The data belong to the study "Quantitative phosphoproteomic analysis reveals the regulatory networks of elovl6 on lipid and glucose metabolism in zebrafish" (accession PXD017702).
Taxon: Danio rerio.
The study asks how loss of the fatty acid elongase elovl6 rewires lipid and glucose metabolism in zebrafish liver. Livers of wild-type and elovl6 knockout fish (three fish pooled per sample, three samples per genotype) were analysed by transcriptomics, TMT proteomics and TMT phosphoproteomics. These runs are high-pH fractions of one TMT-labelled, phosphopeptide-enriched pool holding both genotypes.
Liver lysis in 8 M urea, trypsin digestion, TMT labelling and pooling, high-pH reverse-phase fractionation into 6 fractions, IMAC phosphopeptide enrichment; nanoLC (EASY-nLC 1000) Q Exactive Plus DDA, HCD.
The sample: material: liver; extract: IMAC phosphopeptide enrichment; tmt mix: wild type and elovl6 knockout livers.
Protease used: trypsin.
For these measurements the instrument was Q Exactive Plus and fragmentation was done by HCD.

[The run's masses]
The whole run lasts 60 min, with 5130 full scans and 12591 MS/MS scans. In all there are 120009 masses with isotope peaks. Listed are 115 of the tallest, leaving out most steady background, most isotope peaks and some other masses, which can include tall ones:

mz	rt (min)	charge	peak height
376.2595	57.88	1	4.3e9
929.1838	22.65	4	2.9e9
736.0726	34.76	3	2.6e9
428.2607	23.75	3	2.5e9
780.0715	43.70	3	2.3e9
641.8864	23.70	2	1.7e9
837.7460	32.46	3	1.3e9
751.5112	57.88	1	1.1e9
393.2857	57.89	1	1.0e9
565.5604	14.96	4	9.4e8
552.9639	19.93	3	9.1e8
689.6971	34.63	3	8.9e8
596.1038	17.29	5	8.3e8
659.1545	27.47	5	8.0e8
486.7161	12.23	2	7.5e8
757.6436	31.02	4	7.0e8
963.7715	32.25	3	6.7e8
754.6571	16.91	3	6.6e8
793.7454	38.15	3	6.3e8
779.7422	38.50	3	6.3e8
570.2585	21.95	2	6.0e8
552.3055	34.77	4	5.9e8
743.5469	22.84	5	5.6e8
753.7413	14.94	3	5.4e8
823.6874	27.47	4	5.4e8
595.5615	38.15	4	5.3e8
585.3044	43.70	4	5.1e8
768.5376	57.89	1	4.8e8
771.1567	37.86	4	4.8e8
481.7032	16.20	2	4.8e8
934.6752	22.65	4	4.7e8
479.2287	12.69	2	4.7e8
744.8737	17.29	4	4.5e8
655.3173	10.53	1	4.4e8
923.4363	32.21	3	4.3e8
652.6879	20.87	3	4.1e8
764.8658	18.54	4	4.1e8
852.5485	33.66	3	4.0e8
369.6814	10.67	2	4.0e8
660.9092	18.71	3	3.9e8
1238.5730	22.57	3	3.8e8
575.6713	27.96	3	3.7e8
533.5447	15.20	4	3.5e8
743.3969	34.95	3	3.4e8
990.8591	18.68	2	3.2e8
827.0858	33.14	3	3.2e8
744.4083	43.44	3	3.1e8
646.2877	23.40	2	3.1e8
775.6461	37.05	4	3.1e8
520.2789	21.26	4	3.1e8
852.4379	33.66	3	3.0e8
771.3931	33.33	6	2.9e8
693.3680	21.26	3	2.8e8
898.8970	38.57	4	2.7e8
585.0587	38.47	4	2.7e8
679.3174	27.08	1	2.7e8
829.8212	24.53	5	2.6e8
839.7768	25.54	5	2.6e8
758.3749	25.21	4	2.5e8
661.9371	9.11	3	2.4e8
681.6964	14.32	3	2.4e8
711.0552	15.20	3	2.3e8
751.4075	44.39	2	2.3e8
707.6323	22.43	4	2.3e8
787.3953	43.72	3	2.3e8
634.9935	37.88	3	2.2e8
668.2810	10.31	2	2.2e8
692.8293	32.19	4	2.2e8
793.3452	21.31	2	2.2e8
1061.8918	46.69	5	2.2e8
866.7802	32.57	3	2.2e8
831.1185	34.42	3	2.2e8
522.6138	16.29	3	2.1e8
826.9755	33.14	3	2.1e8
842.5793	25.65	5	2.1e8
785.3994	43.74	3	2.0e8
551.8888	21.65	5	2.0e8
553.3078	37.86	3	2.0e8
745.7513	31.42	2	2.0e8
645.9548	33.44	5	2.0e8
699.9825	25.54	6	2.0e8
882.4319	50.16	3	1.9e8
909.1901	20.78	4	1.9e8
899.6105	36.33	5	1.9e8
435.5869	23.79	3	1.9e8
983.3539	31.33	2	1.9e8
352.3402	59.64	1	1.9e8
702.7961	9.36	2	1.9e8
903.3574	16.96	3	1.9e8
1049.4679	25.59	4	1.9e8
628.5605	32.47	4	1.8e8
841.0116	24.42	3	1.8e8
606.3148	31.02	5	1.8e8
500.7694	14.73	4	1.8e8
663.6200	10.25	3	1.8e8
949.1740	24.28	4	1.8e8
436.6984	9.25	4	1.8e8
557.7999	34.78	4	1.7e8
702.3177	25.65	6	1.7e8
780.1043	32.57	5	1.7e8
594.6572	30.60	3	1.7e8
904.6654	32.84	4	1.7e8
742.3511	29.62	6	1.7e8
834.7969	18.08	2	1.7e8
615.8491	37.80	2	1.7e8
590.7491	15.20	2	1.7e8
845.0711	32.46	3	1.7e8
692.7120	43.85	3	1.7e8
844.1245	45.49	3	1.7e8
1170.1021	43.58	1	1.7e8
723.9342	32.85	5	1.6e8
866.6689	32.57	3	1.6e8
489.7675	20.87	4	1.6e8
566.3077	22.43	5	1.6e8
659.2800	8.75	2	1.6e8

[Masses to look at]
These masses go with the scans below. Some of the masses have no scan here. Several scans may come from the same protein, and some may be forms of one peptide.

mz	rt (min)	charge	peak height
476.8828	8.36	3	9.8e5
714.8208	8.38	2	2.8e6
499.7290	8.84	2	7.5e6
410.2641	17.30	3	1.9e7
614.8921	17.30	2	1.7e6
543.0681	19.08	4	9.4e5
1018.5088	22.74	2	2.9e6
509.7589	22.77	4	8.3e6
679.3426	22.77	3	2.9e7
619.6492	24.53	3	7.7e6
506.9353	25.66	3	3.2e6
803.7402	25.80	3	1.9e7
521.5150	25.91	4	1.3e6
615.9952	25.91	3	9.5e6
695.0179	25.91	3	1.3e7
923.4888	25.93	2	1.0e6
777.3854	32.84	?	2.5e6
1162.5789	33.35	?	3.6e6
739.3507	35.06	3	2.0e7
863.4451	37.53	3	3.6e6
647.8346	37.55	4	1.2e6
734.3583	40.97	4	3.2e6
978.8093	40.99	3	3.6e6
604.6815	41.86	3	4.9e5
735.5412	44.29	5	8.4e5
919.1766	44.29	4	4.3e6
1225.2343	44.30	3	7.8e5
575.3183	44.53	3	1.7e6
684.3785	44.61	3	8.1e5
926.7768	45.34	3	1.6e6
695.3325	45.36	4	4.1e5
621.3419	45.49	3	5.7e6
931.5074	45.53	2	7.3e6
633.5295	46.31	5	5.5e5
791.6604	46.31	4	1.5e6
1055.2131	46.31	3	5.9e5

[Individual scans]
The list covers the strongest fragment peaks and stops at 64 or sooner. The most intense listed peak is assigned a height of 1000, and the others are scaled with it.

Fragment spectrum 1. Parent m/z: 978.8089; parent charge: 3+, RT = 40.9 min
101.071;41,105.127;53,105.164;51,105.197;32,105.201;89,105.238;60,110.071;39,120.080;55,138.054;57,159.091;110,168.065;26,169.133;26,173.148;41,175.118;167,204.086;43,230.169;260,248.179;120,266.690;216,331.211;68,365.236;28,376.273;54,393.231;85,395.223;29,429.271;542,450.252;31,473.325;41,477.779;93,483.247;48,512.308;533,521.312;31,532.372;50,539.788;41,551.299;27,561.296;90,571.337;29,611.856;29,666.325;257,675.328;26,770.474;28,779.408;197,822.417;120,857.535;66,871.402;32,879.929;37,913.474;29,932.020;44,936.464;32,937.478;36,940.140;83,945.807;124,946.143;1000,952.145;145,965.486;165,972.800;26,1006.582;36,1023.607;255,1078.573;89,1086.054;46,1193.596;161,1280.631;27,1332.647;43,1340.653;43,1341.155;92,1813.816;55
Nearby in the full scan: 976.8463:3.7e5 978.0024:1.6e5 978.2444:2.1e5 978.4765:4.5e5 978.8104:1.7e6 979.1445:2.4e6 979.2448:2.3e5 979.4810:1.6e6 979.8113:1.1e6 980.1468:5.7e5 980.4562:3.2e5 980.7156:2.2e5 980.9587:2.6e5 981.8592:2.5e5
Candidate: (tmt)-YGTDLWIDSSSC(cam)AQPS(ph)PVEK(tmt)R (confident, 99%)
Fragment ions: 101.071 imm(Q), 159.091 imm(W), 175.118 y1, 230.169 intact tag, 266.690 y2^2, 331.211 y3^2, 365.236 a1, 393.231 b1, 429.271 y5^2, 450.252 b2, 512.308 y7-H3PO4^2, 532.372 y2, 551.299 b3, 561.296 y7^2, 611.856 y9-H3PO4^2, 666.325 b4, 779.408 b5, 822.417 y13-H3PO4^2, 857.535 y5, 871.402 y13^2, 879.929 y14-H3PO4^2, 936.464 y15-H3PO4^2, 946.143 p-H3PO4^3, 965.486 b6, 972.800 p-H2O^3, 1023.607 y7-H3PO4, 1078.573 b7, 1086.054 y17-H3PO4^2, 1193.596 b8, 1280.631 b9, 1813.816 b14

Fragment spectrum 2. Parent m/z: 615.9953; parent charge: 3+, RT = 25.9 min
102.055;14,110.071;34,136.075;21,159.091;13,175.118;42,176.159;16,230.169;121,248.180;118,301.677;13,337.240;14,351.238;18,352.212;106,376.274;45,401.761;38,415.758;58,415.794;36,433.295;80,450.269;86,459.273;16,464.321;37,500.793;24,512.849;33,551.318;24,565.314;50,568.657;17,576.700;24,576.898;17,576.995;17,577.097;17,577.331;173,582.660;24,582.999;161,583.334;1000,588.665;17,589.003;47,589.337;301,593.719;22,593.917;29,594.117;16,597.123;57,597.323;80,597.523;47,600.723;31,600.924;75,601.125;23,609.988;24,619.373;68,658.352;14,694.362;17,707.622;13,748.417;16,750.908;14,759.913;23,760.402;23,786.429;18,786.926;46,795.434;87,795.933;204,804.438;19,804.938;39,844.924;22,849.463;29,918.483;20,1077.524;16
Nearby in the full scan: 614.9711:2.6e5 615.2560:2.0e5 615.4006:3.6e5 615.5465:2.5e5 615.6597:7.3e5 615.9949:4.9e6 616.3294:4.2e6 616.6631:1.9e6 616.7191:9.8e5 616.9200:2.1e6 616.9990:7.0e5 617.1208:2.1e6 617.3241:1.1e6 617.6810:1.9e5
Candidate: (tmt)-K(tmt)NES(ph)TEWGK(tmt) (fairly confident, 95%)
Fragment ions: 102.055 imm(E), 159.091 imm(W), 230.169 intact tag, 301.677 y3-NH3^2, 351.238 b2^2, 376.274 y1, 415.758 b3^2, 433.295 y2, 450.269 b4-H3PO4^2, 500.793 b5-H3PO4^2, 565.314 b6-H3PO4^2, 583.334 p-H3PO4^3, 609.988 p-H2O^3, 619.373 y3, 658.352 b7-H3PO4^2, 748.417 y4, 849.463 y5, 918.483 y6-H3PO4

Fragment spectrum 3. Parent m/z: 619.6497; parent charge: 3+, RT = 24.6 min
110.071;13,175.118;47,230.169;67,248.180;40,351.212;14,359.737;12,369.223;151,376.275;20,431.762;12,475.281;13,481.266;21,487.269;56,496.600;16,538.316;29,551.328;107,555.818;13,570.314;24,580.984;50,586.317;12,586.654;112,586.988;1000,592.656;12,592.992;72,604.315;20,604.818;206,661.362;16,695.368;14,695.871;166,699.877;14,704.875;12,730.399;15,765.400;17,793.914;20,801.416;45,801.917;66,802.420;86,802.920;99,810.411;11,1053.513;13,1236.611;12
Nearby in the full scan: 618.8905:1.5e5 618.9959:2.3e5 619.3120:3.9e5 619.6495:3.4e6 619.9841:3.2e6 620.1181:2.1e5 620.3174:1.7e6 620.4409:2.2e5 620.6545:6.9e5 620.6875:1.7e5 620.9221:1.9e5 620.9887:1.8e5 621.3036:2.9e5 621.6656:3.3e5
Candidate: (tmt)-MK(tmt)GSSSGDLS(ph)PPR (confident, 99%)
Fragment ions: 175.118 y1, 230.169 intact tag, 351.212 y3-H2O, 359.737 b2^2, 369.223 y3, 431.762 b4^2, 475.281 b5^2, 551.328 y5-H3PO4, 586.988 p-H3PO4^3, 604.818 b8^2, 661.362 b9^2, 695.871 b10-H3PO4^2, 699.877 y12-H3PO4^2, 810.411 y8-H3PO4

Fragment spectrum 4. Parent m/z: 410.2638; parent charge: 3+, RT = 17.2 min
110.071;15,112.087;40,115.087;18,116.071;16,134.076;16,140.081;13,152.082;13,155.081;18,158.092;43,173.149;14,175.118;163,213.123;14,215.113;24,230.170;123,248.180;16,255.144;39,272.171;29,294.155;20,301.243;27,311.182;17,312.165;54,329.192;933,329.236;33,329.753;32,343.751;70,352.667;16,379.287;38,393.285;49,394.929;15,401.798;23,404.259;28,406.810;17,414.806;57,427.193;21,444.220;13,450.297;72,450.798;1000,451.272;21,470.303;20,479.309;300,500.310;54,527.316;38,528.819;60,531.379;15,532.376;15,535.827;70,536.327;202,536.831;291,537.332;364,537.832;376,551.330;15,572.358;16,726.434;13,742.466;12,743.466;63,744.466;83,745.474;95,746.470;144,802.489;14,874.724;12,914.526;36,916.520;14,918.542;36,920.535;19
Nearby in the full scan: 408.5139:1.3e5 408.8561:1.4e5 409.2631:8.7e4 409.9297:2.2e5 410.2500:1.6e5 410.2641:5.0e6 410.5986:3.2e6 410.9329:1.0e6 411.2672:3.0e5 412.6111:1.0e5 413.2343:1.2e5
Candidate: (tmt)-VK(tmt)VDGPR (confident, 99%)
Fragment ions: 112.087 imm(R-NH3), 155.081 internal-GP, 158.092 y1-NH3, 175.118 y1, 230.170 intact tag, 255.144 y2-NH3, 272.171 y2, 301.243 a1, 311.182 y3-H2O, 312.165 y3-NH3, 329.192 y3, 329.236 b1, 343.751 b2^2, 393.285 b3^2, 404.259 p-H2O^3, 427.193 y4-NH3, 444.220 y4, 450.798 b4^2, 470.303 b5-H2O^2, 479.309 b5^2, 572.358 internal-K(tmt)VD

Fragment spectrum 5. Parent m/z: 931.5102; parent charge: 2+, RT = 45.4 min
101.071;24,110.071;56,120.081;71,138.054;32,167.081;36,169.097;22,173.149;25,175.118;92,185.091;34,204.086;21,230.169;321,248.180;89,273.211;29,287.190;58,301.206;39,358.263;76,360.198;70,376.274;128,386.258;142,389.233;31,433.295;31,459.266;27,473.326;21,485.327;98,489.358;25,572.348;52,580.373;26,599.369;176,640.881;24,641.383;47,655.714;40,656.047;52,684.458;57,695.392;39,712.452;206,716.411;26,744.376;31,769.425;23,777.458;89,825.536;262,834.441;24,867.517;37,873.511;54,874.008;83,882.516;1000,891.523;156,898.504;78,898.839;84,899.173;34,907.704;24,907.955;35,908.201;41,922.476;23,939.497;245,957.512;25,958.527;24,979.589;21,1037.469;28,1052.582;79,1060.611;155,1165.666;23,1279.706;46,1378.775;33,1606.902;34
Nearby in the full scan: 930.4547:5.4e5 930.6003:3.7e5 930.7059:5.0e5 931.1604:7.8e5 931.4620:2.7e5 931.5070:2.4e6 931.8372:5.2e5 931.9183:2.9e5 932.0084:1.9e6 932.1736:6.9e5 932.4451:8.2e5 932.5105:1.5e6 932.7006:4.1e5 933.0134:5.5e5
Candidate: (tmt)-GVVNILPGS(ph)GSLVGQR (fairly confident, 85%); else (tmt)-GVVNILPGSGS(ph)LVGQR (doubtful, 15%)
Fragment ions for the first candidate: 101.071 imm(Q), 175.118 y1, 230.169 intact tag, 287.190 b1, 358.263 a2, 360.198 y3, 386.258 b2, 459.266 y4, 485.327 b3, 572.348 y5, 599.369 b4, 684.458 a5, 712.452 b5, 825.536 b6, 882.516 p-H3PO4^2, 939.497 y10-H3PO4, 1037.469 y10, 1052.582 y11-H3PO4, 1165.666 y12-H3PO4, 1279.706 y13-H3PO4, 1378.775 y14-H3PO4

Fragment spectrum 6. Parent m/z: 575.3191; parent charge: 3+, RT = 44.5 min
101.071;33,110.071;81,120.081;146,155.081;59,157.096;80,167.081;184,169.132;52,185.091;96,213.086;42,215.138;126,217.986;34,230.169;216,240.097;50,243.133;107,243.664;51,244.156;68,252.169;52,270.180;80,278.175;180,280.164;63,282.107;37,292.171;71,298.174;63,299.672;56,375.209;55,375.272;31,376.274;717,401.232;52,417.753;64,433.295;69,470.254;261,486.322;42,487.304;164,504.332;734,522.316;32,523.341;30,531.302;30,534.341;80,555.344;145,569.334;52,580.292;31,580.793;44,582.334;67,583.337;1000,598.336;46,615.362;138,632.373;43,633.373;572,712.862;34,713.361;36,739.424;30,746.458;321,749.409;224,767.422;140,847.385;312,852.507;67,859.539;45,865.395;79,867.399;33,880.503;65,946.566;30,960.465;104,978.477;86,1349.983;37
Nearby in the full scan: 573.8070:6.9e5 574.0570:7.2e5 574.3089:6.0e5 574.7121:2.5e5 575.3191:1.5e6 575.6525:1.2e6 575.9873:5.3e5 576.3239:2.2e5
Candidate: (tmt)-GNS(ph)LPSILEQK(tmt) (confident, 99%)
Fragment ions: 101.071 imm(Q), 157.096 internal-PS-CO, 167.081 internal-PS-H2O, 185.091 internal-PS, 215.138 internal-LE-CO, 230.169 intact tag, 243.133 internal-LE, 244.156 y2-NH3^2, 280.164 internal-LPS-H2O, 298.174 internal-LPS, 376.274 y1, 401.232 b2, 470.254 b3-H3PO4, 486.322 y2-H2O, 487.304 y2-NH3, 504.332 y2, 522.316 y7^2, 583.337 b4-H3PO4, 615.362 y3-H2O, 633.373 y3, 746.458 y4, 767.422 b6-H3PO4, 847.385 b6-H2O, 859.539 y5, 865.395 b6, 880.503 b7-H3PO4, 946.566 y6, 960.465 b7-H2O, 978.477 b7

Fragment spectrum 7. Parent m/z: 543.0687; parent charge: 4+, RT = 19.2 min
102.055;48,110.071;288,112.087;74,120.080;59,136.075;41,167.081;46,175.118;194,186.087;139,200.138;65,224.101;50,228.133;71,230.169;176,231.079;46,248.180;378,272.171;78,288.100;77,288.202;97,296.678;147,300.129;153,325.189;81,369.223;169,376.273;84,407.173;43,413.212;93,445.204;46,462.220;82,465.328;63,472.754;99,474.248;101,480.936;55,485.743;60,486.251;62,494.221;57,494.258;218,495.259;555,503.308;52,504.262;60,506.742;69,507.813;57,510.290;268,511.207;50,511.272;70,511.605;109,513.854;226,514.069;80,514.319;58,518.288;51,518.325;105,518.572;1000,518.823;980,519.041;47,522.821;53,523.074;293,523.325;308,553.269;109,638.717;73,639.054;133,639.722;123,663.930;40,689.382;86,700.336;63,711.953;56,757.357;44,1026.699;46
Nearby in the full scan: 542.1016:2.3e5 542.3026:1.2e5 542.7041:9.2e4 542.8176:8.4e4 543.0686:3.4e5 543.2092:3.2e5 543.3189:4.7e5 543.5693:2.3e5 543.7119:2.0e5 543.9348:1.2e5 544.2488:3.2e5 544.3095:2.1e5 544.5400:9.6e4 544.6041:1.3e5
Candidate: (tmt)-RHS(ph)GPPTTPPVK(tmt)K(tmt) (confident, 98%)
Fragment ions: 110.071 imm(H), 112.087 imm(R-NH3), 230.169 intact tag, 296.678 b3-H3PO4^2, 325.189 b4-H3PO4^2, 376.273 y1, 462.220 b6-H2O^2, 465.328 y4^2, 494.258 internal-PPTTP, 513.854 y5^2, 518.572 p-H3PO4^4, 518.823 p-H3PO4^4 M+1, 523.325 b2, 711.953 y9^2, 1026.699 y5

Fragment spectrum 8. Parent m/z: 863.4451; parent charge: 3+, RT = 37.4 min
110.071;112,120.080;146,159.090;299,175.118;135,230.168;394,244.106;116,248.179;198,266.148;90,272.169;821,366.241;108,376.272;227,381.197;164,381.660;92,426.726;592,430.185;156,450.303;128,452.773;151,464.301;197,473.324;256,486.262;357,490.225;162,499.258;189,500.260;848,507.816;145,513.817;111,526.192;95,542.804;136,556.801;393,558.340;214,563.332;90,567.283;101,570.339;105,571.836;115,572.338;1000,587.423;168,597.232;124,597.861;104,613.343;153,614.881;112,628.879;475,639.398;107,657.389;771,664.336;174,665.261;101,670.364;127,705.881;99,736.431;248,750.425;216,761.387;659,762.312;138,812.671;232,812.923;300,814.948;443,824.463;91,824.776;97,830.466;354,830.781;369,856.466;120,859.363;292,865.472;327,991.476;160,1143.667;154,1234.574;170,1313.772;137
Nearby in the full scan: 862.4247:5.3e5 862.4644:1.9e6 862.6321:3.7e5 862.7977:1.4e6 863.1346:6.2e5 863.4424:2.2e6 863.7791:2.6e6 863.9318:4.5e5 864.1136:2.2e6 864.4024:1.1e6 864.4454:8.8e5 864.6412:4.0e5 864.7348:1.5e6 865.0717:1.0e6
Candidate: (tmt)-K(tmt)GSPVSEIGWETPPPES(ph)PR (confident, 99%)
Fragment ions: 159.090 imm(W), 175.118 y1, 230.168 intact tag, 244.106 internal-GW, 272.169 y2, 366.241 b3^2, 381.197 y7-H3PO4^2, 381.660 y6^2, 430.185 y7^2, 464.301 b5^2, 507.816 b6^2, 563.332 b7-H2O^2, 567.283 y5-H3PO4, 572.338 b7^2, 587.423 b1, 628.879 b8^2, 657.389 b9^2, 664.336 y6-H3PO4, 665.261 y5, 750.425 b10^2, 761.387 y7-H3PO4, 762.312 y6, 814.948 b11^2, 830.781 p-H3PO4^3, 856.466 b12-H2O^2, 859.363 y7, 865.472 b12^2, 991.476 y9-H3PO4, 1143.667 b7, 1234.574 y11-H3PO4, 1313.772 b9

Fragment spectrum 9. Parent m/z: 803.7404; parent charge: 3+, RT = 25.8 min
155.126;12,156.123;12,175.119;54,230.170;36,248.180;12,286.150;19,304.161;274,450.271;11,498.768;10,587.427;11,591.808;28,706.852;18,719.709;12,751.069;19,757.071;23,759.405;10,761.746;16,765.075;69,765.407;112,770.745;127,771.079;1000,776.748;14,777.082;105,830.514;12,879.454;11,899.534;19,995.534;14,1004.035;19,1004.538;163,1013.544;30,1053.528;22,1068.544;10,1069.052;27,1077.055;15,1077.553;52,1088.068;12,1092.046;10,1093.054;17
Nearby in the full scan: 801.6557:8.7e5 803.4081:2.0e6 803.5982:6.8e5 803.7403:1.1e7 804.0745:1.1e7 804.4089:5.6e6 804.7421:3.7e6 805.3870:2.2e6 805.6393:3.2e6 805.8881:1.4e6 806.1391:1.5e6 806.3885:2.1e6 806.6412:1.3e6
Candidate: (tmt)-K(tmt)NES(ph)TEWGK(tmt)YDER (confident, 99%)
Fragment ions: 175.119 y1, 230.170 intact tag, 286.150 y2-H2O, 304.161 y2, 450.271 b4-H3PO4^2, 498.768 y6^2, 587.427 b1, 591.808 y7^2, 706.852 y9^2, 771.079 p-H3PO4^3, 830.514 b3, 899.534 b4-H3PO4, 1004.538 b11-H3PO4^2, 1053.528 b11^2, 1069.052 b12-H3PO4^2

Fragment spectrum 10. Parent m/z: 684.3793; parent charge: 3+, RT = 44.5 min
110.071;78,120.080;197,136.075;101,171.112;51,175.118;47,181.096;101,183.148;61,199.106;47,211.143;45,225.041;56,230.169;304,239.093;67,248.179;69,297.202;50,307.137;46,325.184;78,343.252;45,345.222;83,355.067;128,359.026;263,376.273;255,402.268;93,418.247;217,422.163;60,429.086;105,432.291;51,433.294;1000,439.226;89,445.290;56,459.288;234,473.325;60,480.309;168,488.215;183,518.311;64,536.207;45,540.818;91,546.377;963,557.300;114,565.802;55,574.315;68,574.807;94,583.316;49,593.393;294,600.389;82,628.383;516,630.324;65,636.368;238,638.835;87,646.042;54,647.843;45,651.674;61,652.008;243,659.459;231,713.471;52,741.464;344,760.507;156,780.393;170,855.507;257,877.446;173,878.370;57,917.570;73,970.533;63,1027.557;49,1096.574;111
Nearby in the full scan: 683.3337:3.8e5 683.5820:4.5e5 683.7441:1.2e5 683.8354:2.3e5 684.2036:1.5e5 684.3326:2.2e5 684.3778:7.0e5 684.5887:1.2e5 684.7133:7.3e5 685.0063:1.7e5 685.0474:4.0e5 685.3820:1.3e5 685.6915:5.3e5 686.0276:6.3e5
Candidate: (tmt)-STPILNN(deam)GS(ph)PTILGK(tmt) (fairly confident, 90%)
Fragment ions: 171.112 internal-LG, 181.096 internal-TP-H2O, 183.148 internal-PI-CO, 199.106 internal-TP, 211.143 internal-PI, 230.169 intact tag, 376.273 y1, 418.247 b2, 433.294 y2, 546.377 y3, 600.389 a4, 628.383 b4, 659.459 y4, 713.471 a5, 741.464 b5, 760.507 y5, 855.507 b6, 970.533 b7, 1027.557 b8, 1096.574 b9-H3PO4

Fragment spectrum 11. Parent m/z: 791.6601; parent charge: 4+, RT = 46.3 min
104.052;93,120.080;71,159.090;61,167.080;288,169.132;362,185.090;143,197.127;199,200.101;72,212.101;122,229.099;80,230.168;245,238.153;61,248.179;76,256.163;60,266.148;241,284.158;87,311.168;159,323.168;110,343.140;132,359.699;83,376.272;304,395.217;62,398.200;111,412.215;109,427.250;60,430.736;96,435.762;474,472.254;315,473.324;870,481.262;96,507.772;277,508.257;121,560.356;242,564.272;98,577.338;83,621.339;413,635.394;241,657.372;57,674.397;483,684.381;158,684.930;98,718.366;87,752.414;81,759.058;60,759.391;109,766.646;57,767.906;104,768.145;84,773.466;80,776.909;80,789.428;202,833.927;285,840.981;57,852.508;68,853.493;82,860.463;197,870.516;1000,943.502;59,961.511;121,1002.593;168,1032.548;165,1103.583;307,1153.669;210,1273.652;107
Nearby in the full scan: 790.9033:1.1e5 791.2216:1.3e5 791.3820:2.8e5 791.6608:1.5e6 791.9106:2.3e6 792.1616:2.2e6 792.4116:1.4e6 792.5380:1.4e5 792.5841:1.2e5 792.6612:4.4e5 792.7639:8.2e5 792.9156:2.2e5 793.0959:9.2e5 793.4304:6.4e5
Candidate: (tmt)-YDIPAATAATS(ph)PTVNPMPSVPVNSPK(tmt) (fairly confident, 85%); else (tmt)-YDIPAATAATSPT(ph)VNPMPSVPVNSPK(tmt) (doubtful, 5%); else (tmt)-YDIPAATAAT(ph)SPTVNPMPSVPVNSPK(tmt) (doubtful, 5%)
Fragment ions for the first candidate: 104.052 imm(M), 167.080 internal-PS-H2O, 169.132 internal-VP-CO, 185.090 internal-PS, 197.127 internal-VP, 212.101 internal-NP, 229.099 internal-PM, 230.168 intact tag, 266.148 internal-PSV-H2O, 284.158 internal-PSV, 311.168 internal-VNP, 343.140 internal-NPM, 376.272 y1, 398.200 internal-PVNS, 412.215 internal-PTVN, 427.250 y6-NH3^2, 435.762 y6^2, 473.324 y2, 508.257 b2, 560.356 y3, 577.338 y9^2, 621.339 b3, 657.372 y4-NH3, 674.397 y4, 773.466 y5, 789.428 b5, 852.508 y6-H2O, 853.493 y6-NH3, 860.463 b6, 870.516 y6, 943.502 b7-H2O, 961.511 b7, 1032.548 b8, 1103.583 b9, 1153.669 y9, 1273.652 b11-H3PO4

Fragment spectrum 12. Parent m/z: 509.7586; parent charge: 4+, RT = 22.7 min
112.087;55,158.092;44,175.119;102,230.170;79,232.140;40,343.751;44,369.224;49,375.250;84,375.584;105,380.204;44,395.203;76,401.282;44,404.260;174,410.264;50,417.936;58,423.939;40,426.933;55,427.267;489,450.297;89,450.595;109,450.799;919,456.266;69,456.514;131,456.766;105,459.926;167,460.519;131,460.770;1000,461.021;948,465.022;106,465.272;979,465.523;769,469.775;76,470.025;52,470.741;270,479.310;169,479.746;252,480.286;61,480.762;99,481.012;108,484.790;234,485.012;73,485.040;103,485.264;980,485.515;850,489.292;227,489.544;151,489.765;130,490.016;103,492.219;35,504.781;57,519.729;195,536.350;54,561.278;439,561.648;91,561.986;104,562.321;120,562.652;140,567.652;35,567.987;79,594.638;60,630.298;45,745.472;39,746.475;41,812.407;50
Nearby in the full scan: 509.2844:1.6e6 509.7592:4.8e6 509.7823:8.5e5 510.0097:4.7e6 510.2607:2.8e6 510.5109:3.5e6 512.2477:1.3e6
Against scan 4, this peptide measures about 807.24 Da heavier. Recurring here: scan 4's b2^2, b4^2, b5^2 and y1.
Candidate: (tmt)-VK(tmt)VDGPRS(ph)PS(ph)YGR (confident, 99%)
Fragment ions: 112.087 imm(R-NH3), 158.092 y1-NH3, 175.119 y1, 230.170 intact tag, 232.140 y2, 343.751 b2^2, 395.203 y3, 404.260 b7^3, 450.799 b4^2, 459.926 b8^3, 479.310 b5^2, 485.264 p-H3PO4^4, 485.515 p-H3PO4^4 M+1, 519.729 y9-H3PO4^2, 561.278 y5-H3PO4, 812.407 b10-H2O^2

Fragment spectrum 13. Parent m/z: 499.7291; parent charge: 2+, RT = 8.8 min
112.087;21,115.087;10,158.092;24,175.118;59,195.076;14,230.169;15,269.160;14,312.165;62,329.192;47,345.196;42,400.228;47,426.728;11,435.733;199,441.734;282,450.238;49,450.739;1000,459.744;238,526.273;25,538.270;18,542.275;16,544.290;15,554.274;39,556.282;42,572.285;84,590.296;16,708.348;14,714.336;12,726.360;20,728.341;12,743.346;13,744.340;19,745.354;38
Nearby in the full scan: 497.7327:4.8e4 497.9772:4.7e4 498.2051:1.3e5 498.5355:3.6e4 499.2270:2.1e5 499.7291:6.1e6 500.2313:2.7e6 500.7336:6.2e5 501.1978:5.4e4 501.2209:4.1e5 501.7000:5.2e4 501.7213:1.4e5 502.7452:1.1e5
Candidate: (tmt)-DSS(ph)APGR (tentative, 55%); else (tmt)-DS(ph)SAPGR (tentative, 45%)
Fragment ions for the first candidate: 112.087 imm(R-NH3), 158.092 y1-NH3, 175.118 y1, 230.169 intact tag, 312.165 y3-NH3, 329.192 y3, 345.196 b1, 400.228 y4, 450.739 p-H3PO4^2, 556.282 y6-H3PO4, 572.285 b4-H3PO4, 726.360 b6-H3PO4

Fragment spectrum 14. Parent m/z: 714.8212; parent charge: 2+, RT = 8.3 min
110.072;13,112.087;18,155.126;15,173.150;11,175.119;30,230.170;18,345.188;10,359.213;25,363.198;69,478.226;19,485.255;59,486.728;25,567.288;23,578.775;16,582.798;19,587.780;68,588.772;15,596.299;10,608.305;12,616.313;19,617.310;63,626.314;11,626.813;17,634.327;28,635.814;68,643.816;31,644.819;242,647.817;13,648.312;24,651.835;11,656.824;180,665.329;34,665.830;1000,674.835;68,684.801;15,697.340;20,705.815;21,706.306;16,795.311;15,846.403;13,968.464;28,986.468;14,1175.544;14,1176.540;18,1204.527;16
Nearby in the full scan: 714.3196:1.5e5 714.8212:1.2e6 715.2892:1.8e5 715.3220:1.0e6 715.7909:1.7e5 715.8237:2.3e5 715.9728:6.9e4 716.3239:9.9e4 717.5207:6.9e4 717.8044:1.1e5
Candidate: (tmt)-DAPRS(ph)DDTSR (fairly confident, 90%)
Fragment ions: 112.087 imm(R-NH3), 175.119 y1, 230.170 intact tag, 345.188 y3-H2O, 363.198 y3, 478.226 y4, 578.775 b9-H3PO4^2, 665.830 p-H3PO4^2, 705.815 p-H2O^2, 706.306 p-NH3^2, 968.464 b7-H3PO4, 986.468 y9-H3PO4

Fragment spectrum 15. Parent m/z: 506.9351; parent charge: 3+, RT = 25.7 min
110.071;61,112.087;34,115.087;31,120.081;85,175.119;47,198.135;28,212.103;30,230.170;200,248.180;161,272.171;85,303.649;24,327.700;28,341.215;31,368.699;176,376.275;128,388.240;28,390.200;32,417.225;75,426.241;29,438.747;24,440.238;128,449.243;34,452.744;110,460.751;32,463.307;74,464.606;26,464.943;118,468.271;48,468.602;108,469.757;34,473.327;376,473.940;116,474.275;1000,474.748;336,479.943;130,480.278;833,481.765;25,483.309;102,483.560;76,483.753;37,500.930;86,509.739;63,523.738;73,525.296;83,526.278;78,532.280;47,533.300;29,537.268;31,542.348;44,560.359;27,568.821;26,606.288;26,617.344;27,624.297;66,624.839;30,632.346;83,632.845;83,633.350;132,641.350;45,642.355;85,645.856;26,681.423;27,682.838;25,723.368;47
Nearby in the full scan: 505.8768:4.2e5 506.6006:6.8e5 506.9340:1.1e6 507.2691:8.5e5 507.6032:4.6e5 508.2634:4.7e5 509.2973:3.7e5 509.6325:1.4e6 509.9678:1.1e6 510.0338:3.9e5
Candidate: (tmt)-C(cam)FSVRS(ph)PK(tmt) (confident, 98%)
Fragment ions: 112.087 imm(R-NH3), 120.081 imm(F), 230.170 intact tag, 376.275 y1, 390.200 b1, 440.238 b5^2, 473.327 y2, 474.275 p-H3PO4^3, 474.748 b6-H3PO4^2, 500.930 p-H2O^3, 523.738 b6^2, 537.268 b2, 542.348 y3-H3PO4, 606.288 b3-H2O, 624.297 b3, 723.368 b4

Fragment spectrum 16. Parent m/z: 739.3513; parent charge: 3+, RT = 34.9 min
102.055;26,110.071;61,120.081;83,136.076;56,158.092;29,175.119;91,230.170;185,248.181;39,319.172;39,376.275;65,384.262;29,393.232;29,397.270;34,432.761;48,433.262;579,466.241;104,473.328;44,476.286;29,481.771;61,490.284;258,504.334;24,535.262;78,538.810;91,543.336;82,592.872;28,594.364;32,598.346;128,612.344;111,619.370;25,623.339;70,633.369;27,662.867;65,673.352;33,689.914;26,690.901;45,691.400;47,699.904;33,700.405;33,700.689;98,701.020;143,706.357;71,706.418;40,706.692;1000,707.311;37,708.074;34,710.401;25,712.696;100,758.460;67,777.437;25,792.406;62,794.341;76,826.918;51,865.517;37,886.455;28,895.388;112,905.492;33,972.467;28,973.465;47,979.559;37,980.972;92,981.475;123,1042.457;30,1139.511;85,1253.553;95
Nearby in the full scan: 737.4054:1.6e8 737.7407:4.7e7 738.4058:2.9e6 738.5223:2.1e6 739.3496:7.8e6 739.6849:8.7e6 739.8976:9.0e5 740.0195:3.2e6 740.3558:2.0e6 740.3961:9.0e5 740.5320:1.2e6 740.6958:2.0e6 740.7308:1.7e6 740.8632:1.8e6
Candidate: (tmt)-YK(tmt)DNPFTSGDS(ph)FGSR (confident, 99%)
Fragment ions: 120.081 imm(F), 136.076 imm(Y), 158.092 y1-NH3, 175.119 y1, 230.170 intact tag, 319.172 y3, 393.232 b1, 433.262 b3^2, 466.241 y4, 481.771 b4-NH3^2, 490.284 b4^2, 535.262 y5-H3PO4, 538.810 b5^2, 612.344 b6^2, 662.867 b7^2, 706.692 p-H3PO4^3, 707.311 y7-H3PO4, 792.406 b10^2, 794.341 y8-H3PO4, 826.918 b11-H3PO4^2, 865.517 b3, 895.388 y9-H3PO4, 979.559 b4, 1042.457 y10-H3PO4, 1139.511 y11-H3PO4, 1253.553 y12-H3PO4

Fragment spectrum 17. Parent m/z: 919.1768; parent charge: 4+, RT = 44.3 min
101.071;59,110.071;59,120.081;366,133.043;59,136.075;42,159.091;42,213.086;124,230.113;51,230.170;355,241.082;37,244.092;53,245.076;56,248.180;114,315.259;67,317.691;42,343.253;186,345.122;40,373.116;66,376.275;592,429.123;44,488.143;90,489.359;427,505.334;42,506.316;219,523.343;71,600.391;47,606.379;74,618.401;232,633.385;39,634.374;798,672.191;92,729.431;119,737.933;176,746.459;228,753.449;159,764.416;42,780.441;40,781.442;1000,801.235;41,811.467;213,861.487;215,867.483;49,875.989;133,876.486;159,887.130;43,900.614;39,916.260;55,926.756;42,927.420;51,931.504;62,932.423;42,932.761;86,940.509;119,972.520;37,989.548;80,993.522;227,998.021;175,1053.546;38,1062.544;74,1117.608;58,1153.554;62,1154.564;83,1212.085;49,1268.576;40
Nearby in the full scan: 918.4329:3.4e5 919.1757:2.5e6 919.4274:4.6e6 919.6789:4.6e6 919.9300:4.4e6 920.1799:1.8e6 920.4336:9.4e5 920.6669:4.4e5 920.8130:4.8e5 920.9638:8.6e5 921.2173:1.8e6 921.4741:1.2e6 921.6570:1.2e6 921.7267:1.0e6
Candidate: (tmt)-IYQFPDC(cam)DS(ph)DEDEEFK(tmt)QQDQELK(tmt) (confident, 99%)
Fragment ions: 101.071 imm(Q), 120.081 imm(F), 133.043 imm(C(cam)), 136.075 imm(Y), 213.086 internal-PD, 230.170 intact tag, 244.092 internal-QD, 245.076 internal-DE, 315.259 a1, 343.253 b1, 373.116 internal-PDC(cam), 376.275 y1, 488.143 internal-PDC(cam)D, 489.359 y2, 505.334 internal-FK(tmt), 506.316 b2, 600.391 y3-H2O, 606.379 a3, 618.401 y3, 634.374 b3, 729.431 y4-NH3, 737.933 y8^2, 746.459 y4, 753.449 a4, 764.416 b4-NH3, 781.442 b4, 811.467 y9^2, 861.487 y5, 867.483 y10-NH3^2, 875.989 y10^2, 876.486 y10^2 M+1, 931.504 y11-H2O^2, 940.509 y11^2, 972.520 y6-NH3, 989.548 y6, 993.522 b6, 998.021 y12^2, 1053.546 y13-H2O^2, 1062.544 y13^2, 1117.608 y7, 1153.554 b7, 1154.564 y15-H3PO4^2, 1212.085 y16-H3PO4^2, 1268.576 b8

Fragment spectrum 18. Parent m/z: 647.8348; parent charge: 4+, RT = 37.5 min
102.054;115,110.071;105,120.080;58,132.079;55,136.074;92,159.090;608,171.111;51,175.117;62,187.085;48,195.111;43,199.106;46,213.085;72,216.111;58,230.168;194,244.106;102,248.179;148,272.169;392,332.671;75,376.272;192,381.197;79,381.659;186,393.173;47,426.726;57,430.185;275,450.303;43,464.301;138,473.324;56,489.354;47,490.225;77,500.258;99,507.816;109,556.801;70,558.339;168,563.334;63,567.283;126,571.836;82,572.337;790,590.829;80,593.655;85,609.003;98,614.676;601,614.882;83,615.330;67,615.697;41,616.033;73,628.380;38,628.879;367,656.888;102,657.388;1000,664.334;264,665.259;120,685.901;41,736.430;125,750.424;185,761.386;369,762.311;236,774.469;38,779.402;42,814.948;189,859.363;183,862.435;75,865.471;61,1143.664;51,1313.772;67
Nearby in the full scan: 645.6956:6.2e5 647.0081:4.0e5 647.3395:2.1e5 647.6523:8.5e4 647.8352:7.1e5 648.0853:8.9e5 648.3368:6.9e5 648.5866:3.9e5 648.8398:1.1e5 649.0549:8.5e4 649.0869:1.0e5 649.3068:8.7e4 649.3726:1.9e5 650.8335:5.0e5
The same neutral mass as scan 8, in a different charge state and at about the same time. Recurring here: that scan's b12^2, y1, y2, y5, y6, y6^2, y7 and y7^2.
Candidate: (tmt)-K(tmt)GSPVSEIGWETPPPES(ph)PR (confident, 99%)
Fragment ions: 102.054 imm(E), 159.090 imm(W), 171.111 internal-IG, 175.117 y1, 195.111 internal-PP, 199.106 internal-TP, 216.111 internal-GW-CO, 230.168 intact tag, 244.106 internal-GW, 272.169 y2, 332.671 y6-H3PO4^2, 381.197 y7-H3PO4^2, 381.659 y6^2, 430.185 y7^2, 464.301 b5^2, 507.816 b6^2, 563.334 b7-H2O^2, 567.283 y5-H3PO4, 572.337 b7^2, 628.879 b8^2, 657.388 b9^2, 664.334 y6-H3PO4, 665.259 y5, 750.424 b10^2, 761.386 y7-H3PO4, 762.311 y6, 814.948 b11^2, 859.363 y7, 862.435 y8-H3PO4, 865.471 b12^2, 1143.664 b7, 1313.772 b9

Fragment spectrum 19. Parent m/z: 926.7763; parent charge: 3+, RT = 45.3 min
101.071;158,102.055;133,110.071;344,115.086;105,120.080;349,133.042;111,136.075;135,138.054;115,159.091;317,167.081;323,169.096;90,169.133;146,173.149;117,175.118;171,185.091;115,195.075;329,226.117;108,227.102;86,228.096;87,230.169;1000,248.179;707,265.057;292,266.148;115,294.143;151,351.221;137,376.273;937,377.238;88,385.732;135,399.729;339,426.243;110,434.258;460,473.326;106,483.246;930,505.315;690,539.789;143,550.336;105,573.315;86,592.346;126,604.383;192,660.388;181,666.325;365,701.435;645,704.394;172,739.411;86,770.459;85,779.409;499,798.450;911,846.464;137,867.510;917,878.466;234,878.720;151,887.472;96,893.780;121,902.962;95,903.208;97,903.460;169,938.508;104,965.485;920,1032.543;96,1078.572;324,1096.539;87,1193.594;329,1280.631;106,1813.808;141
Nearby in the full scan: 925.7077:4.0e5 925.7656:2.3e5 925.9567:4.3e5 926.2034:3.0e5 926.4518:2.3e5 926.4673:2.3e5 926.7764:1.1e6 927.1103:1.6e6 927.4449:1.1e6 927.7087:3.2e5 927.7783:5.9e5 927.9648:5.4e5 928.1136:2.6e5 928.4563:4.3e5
Compared with scan 1, this peptide measures about 156.10 Da lighter. The peaks in common include that scan's b4, b5, b6, b7, b8, b9 and b14. Shifted by that mass, divided by the ion's charge: that scan's y2 to 376.273 (y1 here), y5 to 701.435 (y4 here), y5^2 to 351.221 (y4^2 here), y7^2 to 483.246 (y6^2 here).
Candidate: (tmt)-YGTDLWIDSSSC(cam)AQPS(ph)PVEK(tmt) (confident, 99%)
Fragment ions: 101.071 imm(Q), 102.055 imm(E), 133.042 imm(C(cam)), 136.075 imm(Y), 159.091 imm(W), 226.117 internal-QP, 230.169 intact tag, 265.057 internal-PS(ph), 351.221 y4^2, 376.273 y1, 385.732 y5-H3PO4^2, 434.258 y6-H3PO4^2, 483.246 y6^2, 505.315 y2, 604.383 y3, 666.325 b4, 701.435 y4, 770.459 y5-H3PO4, 779.409 b5, 867.510 y6-H3PO4, 965.485 b6, 1078.572 b7, 1193.594 b8, 1280.631 b9, 1813.808 b14

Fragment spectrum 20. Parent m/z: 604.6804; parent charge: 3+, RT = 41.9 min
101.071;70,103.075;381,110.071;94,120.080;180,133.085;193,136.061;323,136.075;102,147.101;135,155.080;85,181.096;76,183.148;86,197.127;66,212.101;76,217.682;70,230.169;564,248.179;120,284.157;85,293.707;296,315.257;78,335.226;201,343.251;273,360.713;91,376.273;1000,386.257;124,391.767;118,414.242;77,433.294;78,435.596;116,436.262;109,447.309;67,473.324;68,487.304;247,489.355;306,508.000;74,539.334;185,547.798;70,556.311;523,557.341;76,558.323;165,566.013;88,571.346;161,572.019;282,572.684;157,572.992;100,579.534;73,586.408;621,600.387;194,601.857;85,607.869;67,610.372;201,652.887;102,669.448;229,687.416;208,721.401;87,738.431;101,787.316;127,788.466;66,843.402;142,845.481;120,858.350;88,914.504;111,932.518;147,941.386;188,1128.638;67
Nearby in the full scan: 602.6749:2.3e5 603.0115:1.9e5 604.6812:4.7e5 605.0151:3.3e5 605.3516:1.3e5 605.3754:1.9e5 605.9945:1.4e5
Candidate: (tmt)-GVTISTGSLT(ph)PIK(tmt) (confident, 99%)
Fragment ions: 230.169 intact tag, 293.707 y3^2, 335.226 y4-H3PO4^2, 376.273 y1, 386.257 b2, 391.767 y5-H3PO4^2, 487.304 b3, 489.355 y2, 572.019 p-H3PO4^3, 586.408 y3, 600.387 b4, 669.448 y4-H3PO4, 687.416 b5, 788.466 b6, 845.481 b7, 914.504 b8-H2O, 932.518 b8, 1128.638 b10-H3PO4

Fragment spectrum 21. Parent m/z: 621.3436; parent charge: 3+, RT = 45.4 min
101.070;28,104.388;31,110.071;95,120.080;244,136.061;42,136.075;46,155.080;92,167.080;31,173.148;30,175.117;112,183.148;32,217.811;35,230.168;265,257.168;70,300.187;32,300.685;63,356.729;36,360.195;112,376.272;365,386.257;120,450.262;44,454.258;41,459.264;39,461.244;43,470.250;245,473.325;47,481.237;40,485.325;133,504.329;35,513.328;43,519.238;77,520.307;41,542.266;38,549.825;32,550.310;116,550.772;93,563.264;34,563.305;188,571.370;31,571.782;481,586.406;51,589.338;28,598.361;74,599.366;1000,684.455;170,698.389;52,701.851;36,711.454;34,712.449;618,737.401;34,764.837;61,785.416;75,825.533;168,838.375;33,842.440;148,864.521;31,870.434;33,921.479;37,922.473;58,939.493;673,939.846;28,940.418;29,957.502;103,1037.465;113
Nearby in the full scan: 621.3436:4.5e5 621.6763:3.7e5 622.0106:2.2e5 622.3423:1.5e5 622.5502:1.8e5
Same neutral mass as scan 5, at another charge and at about the same time. A modification may sit on another residue here, which would move the fragments between the two sites. The peaks in common include scan 5's b3, b4, b5, b6, y1, y3, y4 and y10.
Candidate: (tmt)-GVVNILPGSGS(ph)LVGQR (fairly confident, 85%); else (tmt)-GVVNILPGS(ph)GSLVGQR (doubtful, 10%)
Fragment ions for the first candidate: 101.070 imm(Q), 155.080 internal-PG, 175.117 y1, 230.168 intact tag, 360.195 y3, 386.257 b2, 459.264 y4, 470.250 y10-H3PO4^2, 485.325 b3, 519.238 y10^2, 571.370 a4, 599.366 b4, 684.455 a5, 698.389 y7-H3PO4, 712.449 b5, 785.416 y8-H3PO4, 825.533 b6, 842.440 y9-H3PO4, 939.493 y10-H3PO4, 940.418 y9, 1037.465 y10

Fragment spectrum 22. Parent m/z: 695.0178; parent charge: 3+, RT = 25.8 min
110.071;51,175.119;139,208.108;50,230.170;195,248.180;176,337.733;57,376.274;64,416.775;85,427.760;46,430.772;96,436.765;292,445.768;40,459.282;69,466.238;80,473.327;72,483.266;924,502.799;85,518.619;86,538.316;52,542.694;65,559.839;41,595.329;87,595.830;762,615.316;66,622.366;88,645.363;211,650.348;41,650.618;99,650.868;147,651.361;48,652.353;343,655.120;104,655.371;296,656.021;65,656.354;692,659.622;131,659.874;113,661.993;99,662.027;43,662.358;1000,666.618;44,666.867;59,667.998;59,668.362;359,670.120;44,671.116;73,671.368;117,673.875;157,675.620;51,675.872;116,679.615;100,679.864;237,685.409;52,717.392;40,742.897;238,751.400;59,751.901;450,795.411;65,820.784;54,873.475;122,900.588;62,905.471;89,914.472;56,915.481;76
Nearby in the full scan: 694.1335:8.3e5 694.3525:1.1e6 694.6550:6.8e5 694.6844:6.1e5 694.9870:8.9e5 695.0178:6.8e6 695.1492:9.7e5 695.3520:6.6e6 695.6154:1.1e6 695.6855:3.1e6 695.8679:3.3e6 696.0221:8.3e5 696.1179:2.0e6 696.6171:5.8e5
Candidate: (tmt)-K(tmt)SWGSADVGSS(ph)PPNR (fairly confident, 90%); else (tmt)-K(tmt)SWGSADVGS(ph)SPPNR (doubtful, 5%)
Fragment ions for the first candidate: 175.119 y1, 230.170 intact tag, 337.733 b2^2, 430.772 b3^2, 459.282 b4^2, 466.238 y4-NH3, 483.266 y4, 502.799 b5^2, 538.316 b6^2, 595.830 b7^2, 645.363 b8^2, 662.358 p-H3PO4^3, 673.875 b9^2, 717.392 b10^2, 751.901 b11-H3PO4^2, 795.411 y8-H3PO4

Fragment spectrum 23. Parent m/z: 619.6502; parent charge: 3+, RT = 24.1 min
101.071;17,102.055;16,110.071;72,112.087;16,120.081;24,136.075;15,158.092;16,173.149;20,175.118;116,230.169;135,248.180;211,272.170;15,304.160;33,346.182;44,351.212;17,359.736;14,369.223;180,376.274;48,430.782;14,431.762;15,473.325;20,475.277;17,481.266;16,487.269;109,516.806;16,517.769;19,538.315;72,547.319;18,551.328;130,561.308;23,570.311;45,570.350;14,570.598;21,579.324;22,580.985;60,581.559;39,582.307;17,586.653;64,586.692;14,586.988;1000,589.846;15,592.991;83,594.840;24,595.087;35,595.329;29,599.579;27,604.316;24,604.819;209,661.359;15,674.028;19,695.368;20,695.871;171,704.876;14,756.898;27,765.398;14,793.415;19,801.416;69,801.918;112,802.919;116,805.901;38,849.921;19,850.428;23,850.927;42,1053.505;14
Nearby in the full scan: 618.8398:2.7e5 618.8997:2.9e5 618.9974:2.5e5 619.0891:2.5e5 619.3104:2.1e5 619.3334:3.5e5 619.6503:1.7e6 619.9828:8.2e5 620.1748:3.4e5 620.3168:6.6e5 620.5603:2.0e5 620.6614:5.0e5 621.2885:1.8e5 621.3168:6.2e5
Same precursor as scan 3. Recurring here: that scan's b2^2, b4^2, b5^2, b8^2, b9^2, y1 and y3.
Candidate: (tmt)-MK(tmt)GSSSGDLS(ph)PPR (confident, 99%)
Fragment ions: 112.087 imm(R-NH3), 158.092 y1-NH3, 175.118 y1, 230.169 intact tag, 272.170 y2, 351.212 y3-H2O, 359.736 b2^2, 369.223 y3, 431.762 b4^2, 475.277 b5^2, 551.328 y5-H3PO4, 586.988 p-H3PO4^3, 604.819 b8^2, 661.359 b9^2, 695.871 b10-H3PO4^2

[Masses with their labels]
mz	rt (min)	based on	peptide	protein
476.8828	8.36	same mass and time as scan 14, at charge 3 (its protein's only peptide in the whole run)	(tmt)-DAPRS(ph)DDTSR	esf1 (rests on one peptide)
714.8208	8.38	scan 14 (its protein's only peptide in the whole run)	(tmt)-DAPRS(ph)DDTSR	esf1 (rests on one peptide)
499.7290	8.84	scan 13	(tmt)-DSS(ph)APGR (site uncertain)	depdc5
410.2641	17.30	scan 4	(tmt)-VK(tmt)VDGPR	srsf1a (or a close relative)
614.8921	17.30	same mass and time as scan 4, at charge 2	(tmt)-VK(tmt)VDGPR	srsf1a (or a close relative)
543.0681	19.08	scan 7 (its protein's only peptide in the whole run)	(tmt)-RHS(ph)GPPTTPPVK(tmt)K(tmt)	sin3ab (rests on one peptide)
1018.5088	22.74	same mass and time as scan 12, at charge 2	(tmt)-VK(tmt)VDGPRS(ph)PS(ph)YGR	srsf1a (or a close relative)
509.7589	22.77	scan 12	(tmt)-VK(tmt)VDGPRS(ph)PS(ph)YGR	srsf1a (or a close relative)
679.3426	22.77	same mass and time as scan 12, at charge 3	(tmt)-VK(tmt)VDGPRS(ph)PS(ph)YGR	srsf1a (or a close relative)
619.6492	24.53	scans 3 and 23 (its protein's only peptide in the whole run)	(tmt)-MK(tmt)GSSSGDLS(ph)PPR	bud13 (rests on one peptide)
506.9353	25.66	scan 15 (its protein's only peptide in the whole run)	(tmt)-C(cam)FSVRS(ph)PK(tmt)	ranbp10 (rests on one peptide)
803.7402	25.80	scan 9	(tmt)-K(tmt)NES(ph)TEWGK(tmt)YDER	uacaa
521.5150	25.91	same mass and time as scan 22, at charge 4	(tmt)-K(tmt)SWGSADVGSS(ph)PPNR (site uncertain)	depdc5
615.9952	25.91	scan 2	(tmt)-K(tmt)NES(ph)TEWGK(tmt)	uacaa
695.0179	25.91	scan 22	(tmt)-K(tmt)SWGSADVGSS(ph)PPNR (site uncertain)	depdc5
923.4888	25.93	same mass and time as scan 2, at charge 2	(tmt)-K(tmt)NES(ph)TEWGK(tmt)	uacaa
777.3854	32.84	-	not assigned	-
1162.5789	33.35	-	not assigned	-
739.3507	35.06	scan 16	(tmt)-YK(tmt)DNPFTSGDS(ph)FGSR	arfgap2
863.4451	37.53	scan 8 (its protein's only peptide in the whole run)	(tmt)-K(tmt)GSPVSEIGWETPPPES(ph)PR	sntb1 (rests on one peptide)
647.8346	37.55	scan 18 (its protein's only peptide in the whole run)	(tmt)-K(tmt)GSPVSEIGWETPPPES(ph)PR	sntb1 (rests on one peptide)
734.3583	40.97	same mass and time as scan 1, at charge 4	(tmt)-YGTDLWIDSSSC(cam)AQPS(ph)PVEK(tmt)R	arfgap2
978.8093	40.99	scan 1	(tmt)-YGTDLWIDSSSC(cam)AQPS(ph)PVEK(tmt)R	arfgap2
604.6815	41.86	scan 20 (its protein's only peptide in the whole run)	(tmt)-GVTISTGSLT(ph)PIK(tmt)	mta1 (rests on one peptide)
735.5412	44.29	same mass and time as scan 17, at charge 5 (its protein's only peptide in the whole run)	(tmt)-IYQFPDC(cam)DS(ph)DEDEEFK(tmt)QQDQELK(tmt)	septin4b (rests on one peptide)
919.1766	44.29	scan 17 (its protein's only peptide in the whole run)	(tmt)-IYQFPDC(cam)DS(ph)DEDEEFK(tmt)QQDQELK(tmt)	septin4b (rests on one peptide)
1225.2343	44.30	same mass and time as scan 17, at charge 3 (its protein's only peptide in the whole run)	(tmt)-IYQFPDC(cam)DS(ph)DEDEEFK(tmt)QQDQELK(tmt)	septin4b (rests on one peptide)
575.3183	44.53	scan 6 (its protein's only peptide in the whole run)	(tmt)-GNS(ph)LPSILEQK(tmt)	dmtn (rests on one peptide)
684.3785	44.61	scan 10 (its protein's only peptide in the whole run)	(tmt)-STPILNN(deam)GS(ph)PTILGK(tmt)	mta1 (rests on one peptide)
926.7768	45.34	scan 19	(tmt)-YGTDLWIDSSSC(cam)AQPS(ph)PVEK(tmt)	arfgap2
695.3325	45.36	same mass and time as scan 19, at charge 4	(tmt)-YGTDLWIDSSSC(cam)AQPS(ph)PVEK(tmt)	arfgap2
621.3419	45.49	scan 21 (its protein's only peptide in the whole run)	(tmt)-GVVNILPGSGS(ph)LVGQR (site uncertain)	aldh1l1 (rests on one peptide)
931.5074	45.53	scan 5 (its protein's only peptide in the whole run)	(tmt)-GVVNILPGS(ph)GSLVGQR (site uncertain)	aldh1l1 (rests on one peptide)
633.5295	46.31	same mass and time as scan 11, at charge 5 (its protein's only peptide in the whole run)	(tmt)-YDIPAATAATS(ph)PTVNPMPSVPVNSPK(tmt) (site uncertain)	hcfc1b (rests on one peptide)
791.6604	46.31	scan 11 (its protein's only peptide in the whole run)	(tmt)-YDIPAATAATS(ph)PTVNPMPSVPVNSPK(tmt) (site uncertain)	hcfc1b (rests on one peptide)
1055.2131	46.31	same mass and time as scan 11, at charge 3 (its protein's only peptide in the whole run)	(tmt)-YDIPAATAATS(ph)PTVNPMPSVPVNSPK(tmt) (site uncertain)	hcfc1b (rests on one peptide)

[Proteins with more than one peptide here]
- Scans 1, 16 and 19: 3 peptides of ADP-ribosylation factor GTPase-activating protein 2 (arfgap2, A0A8M2B5S0). These scans cover residues 129-149 and 383-397 of its 551 residues.
- Scans 2 and 9: 2 peptides of Uveal autoantigen with coiled-coil domains and ankyrin repeats (uacaa, A0A8M9PYV4). These scans cover residues 10-22 of its 784 residues.
- Scans 4 and 12: 2 peptides of Serine/arginine-rich splicing factor 1A (srsf1a, Q7SXP4). These scans cover residues 201-213 of its 257 residues. Each could also come from a close relative.
- Scans 10 and 20: 2 peptides of Metastasis-associated 1 (mta1, A0A2R8RTX5). These scans cover residues 544-571 of its 617 residues.
- Scans 13 and 22: 2 peptides of GATOR1 complex protein DEPDC5 isoform X1 (depdc5, A0A8M9QKY4). These scans cover residues 508-522 and 580-586 of its 1614 residues.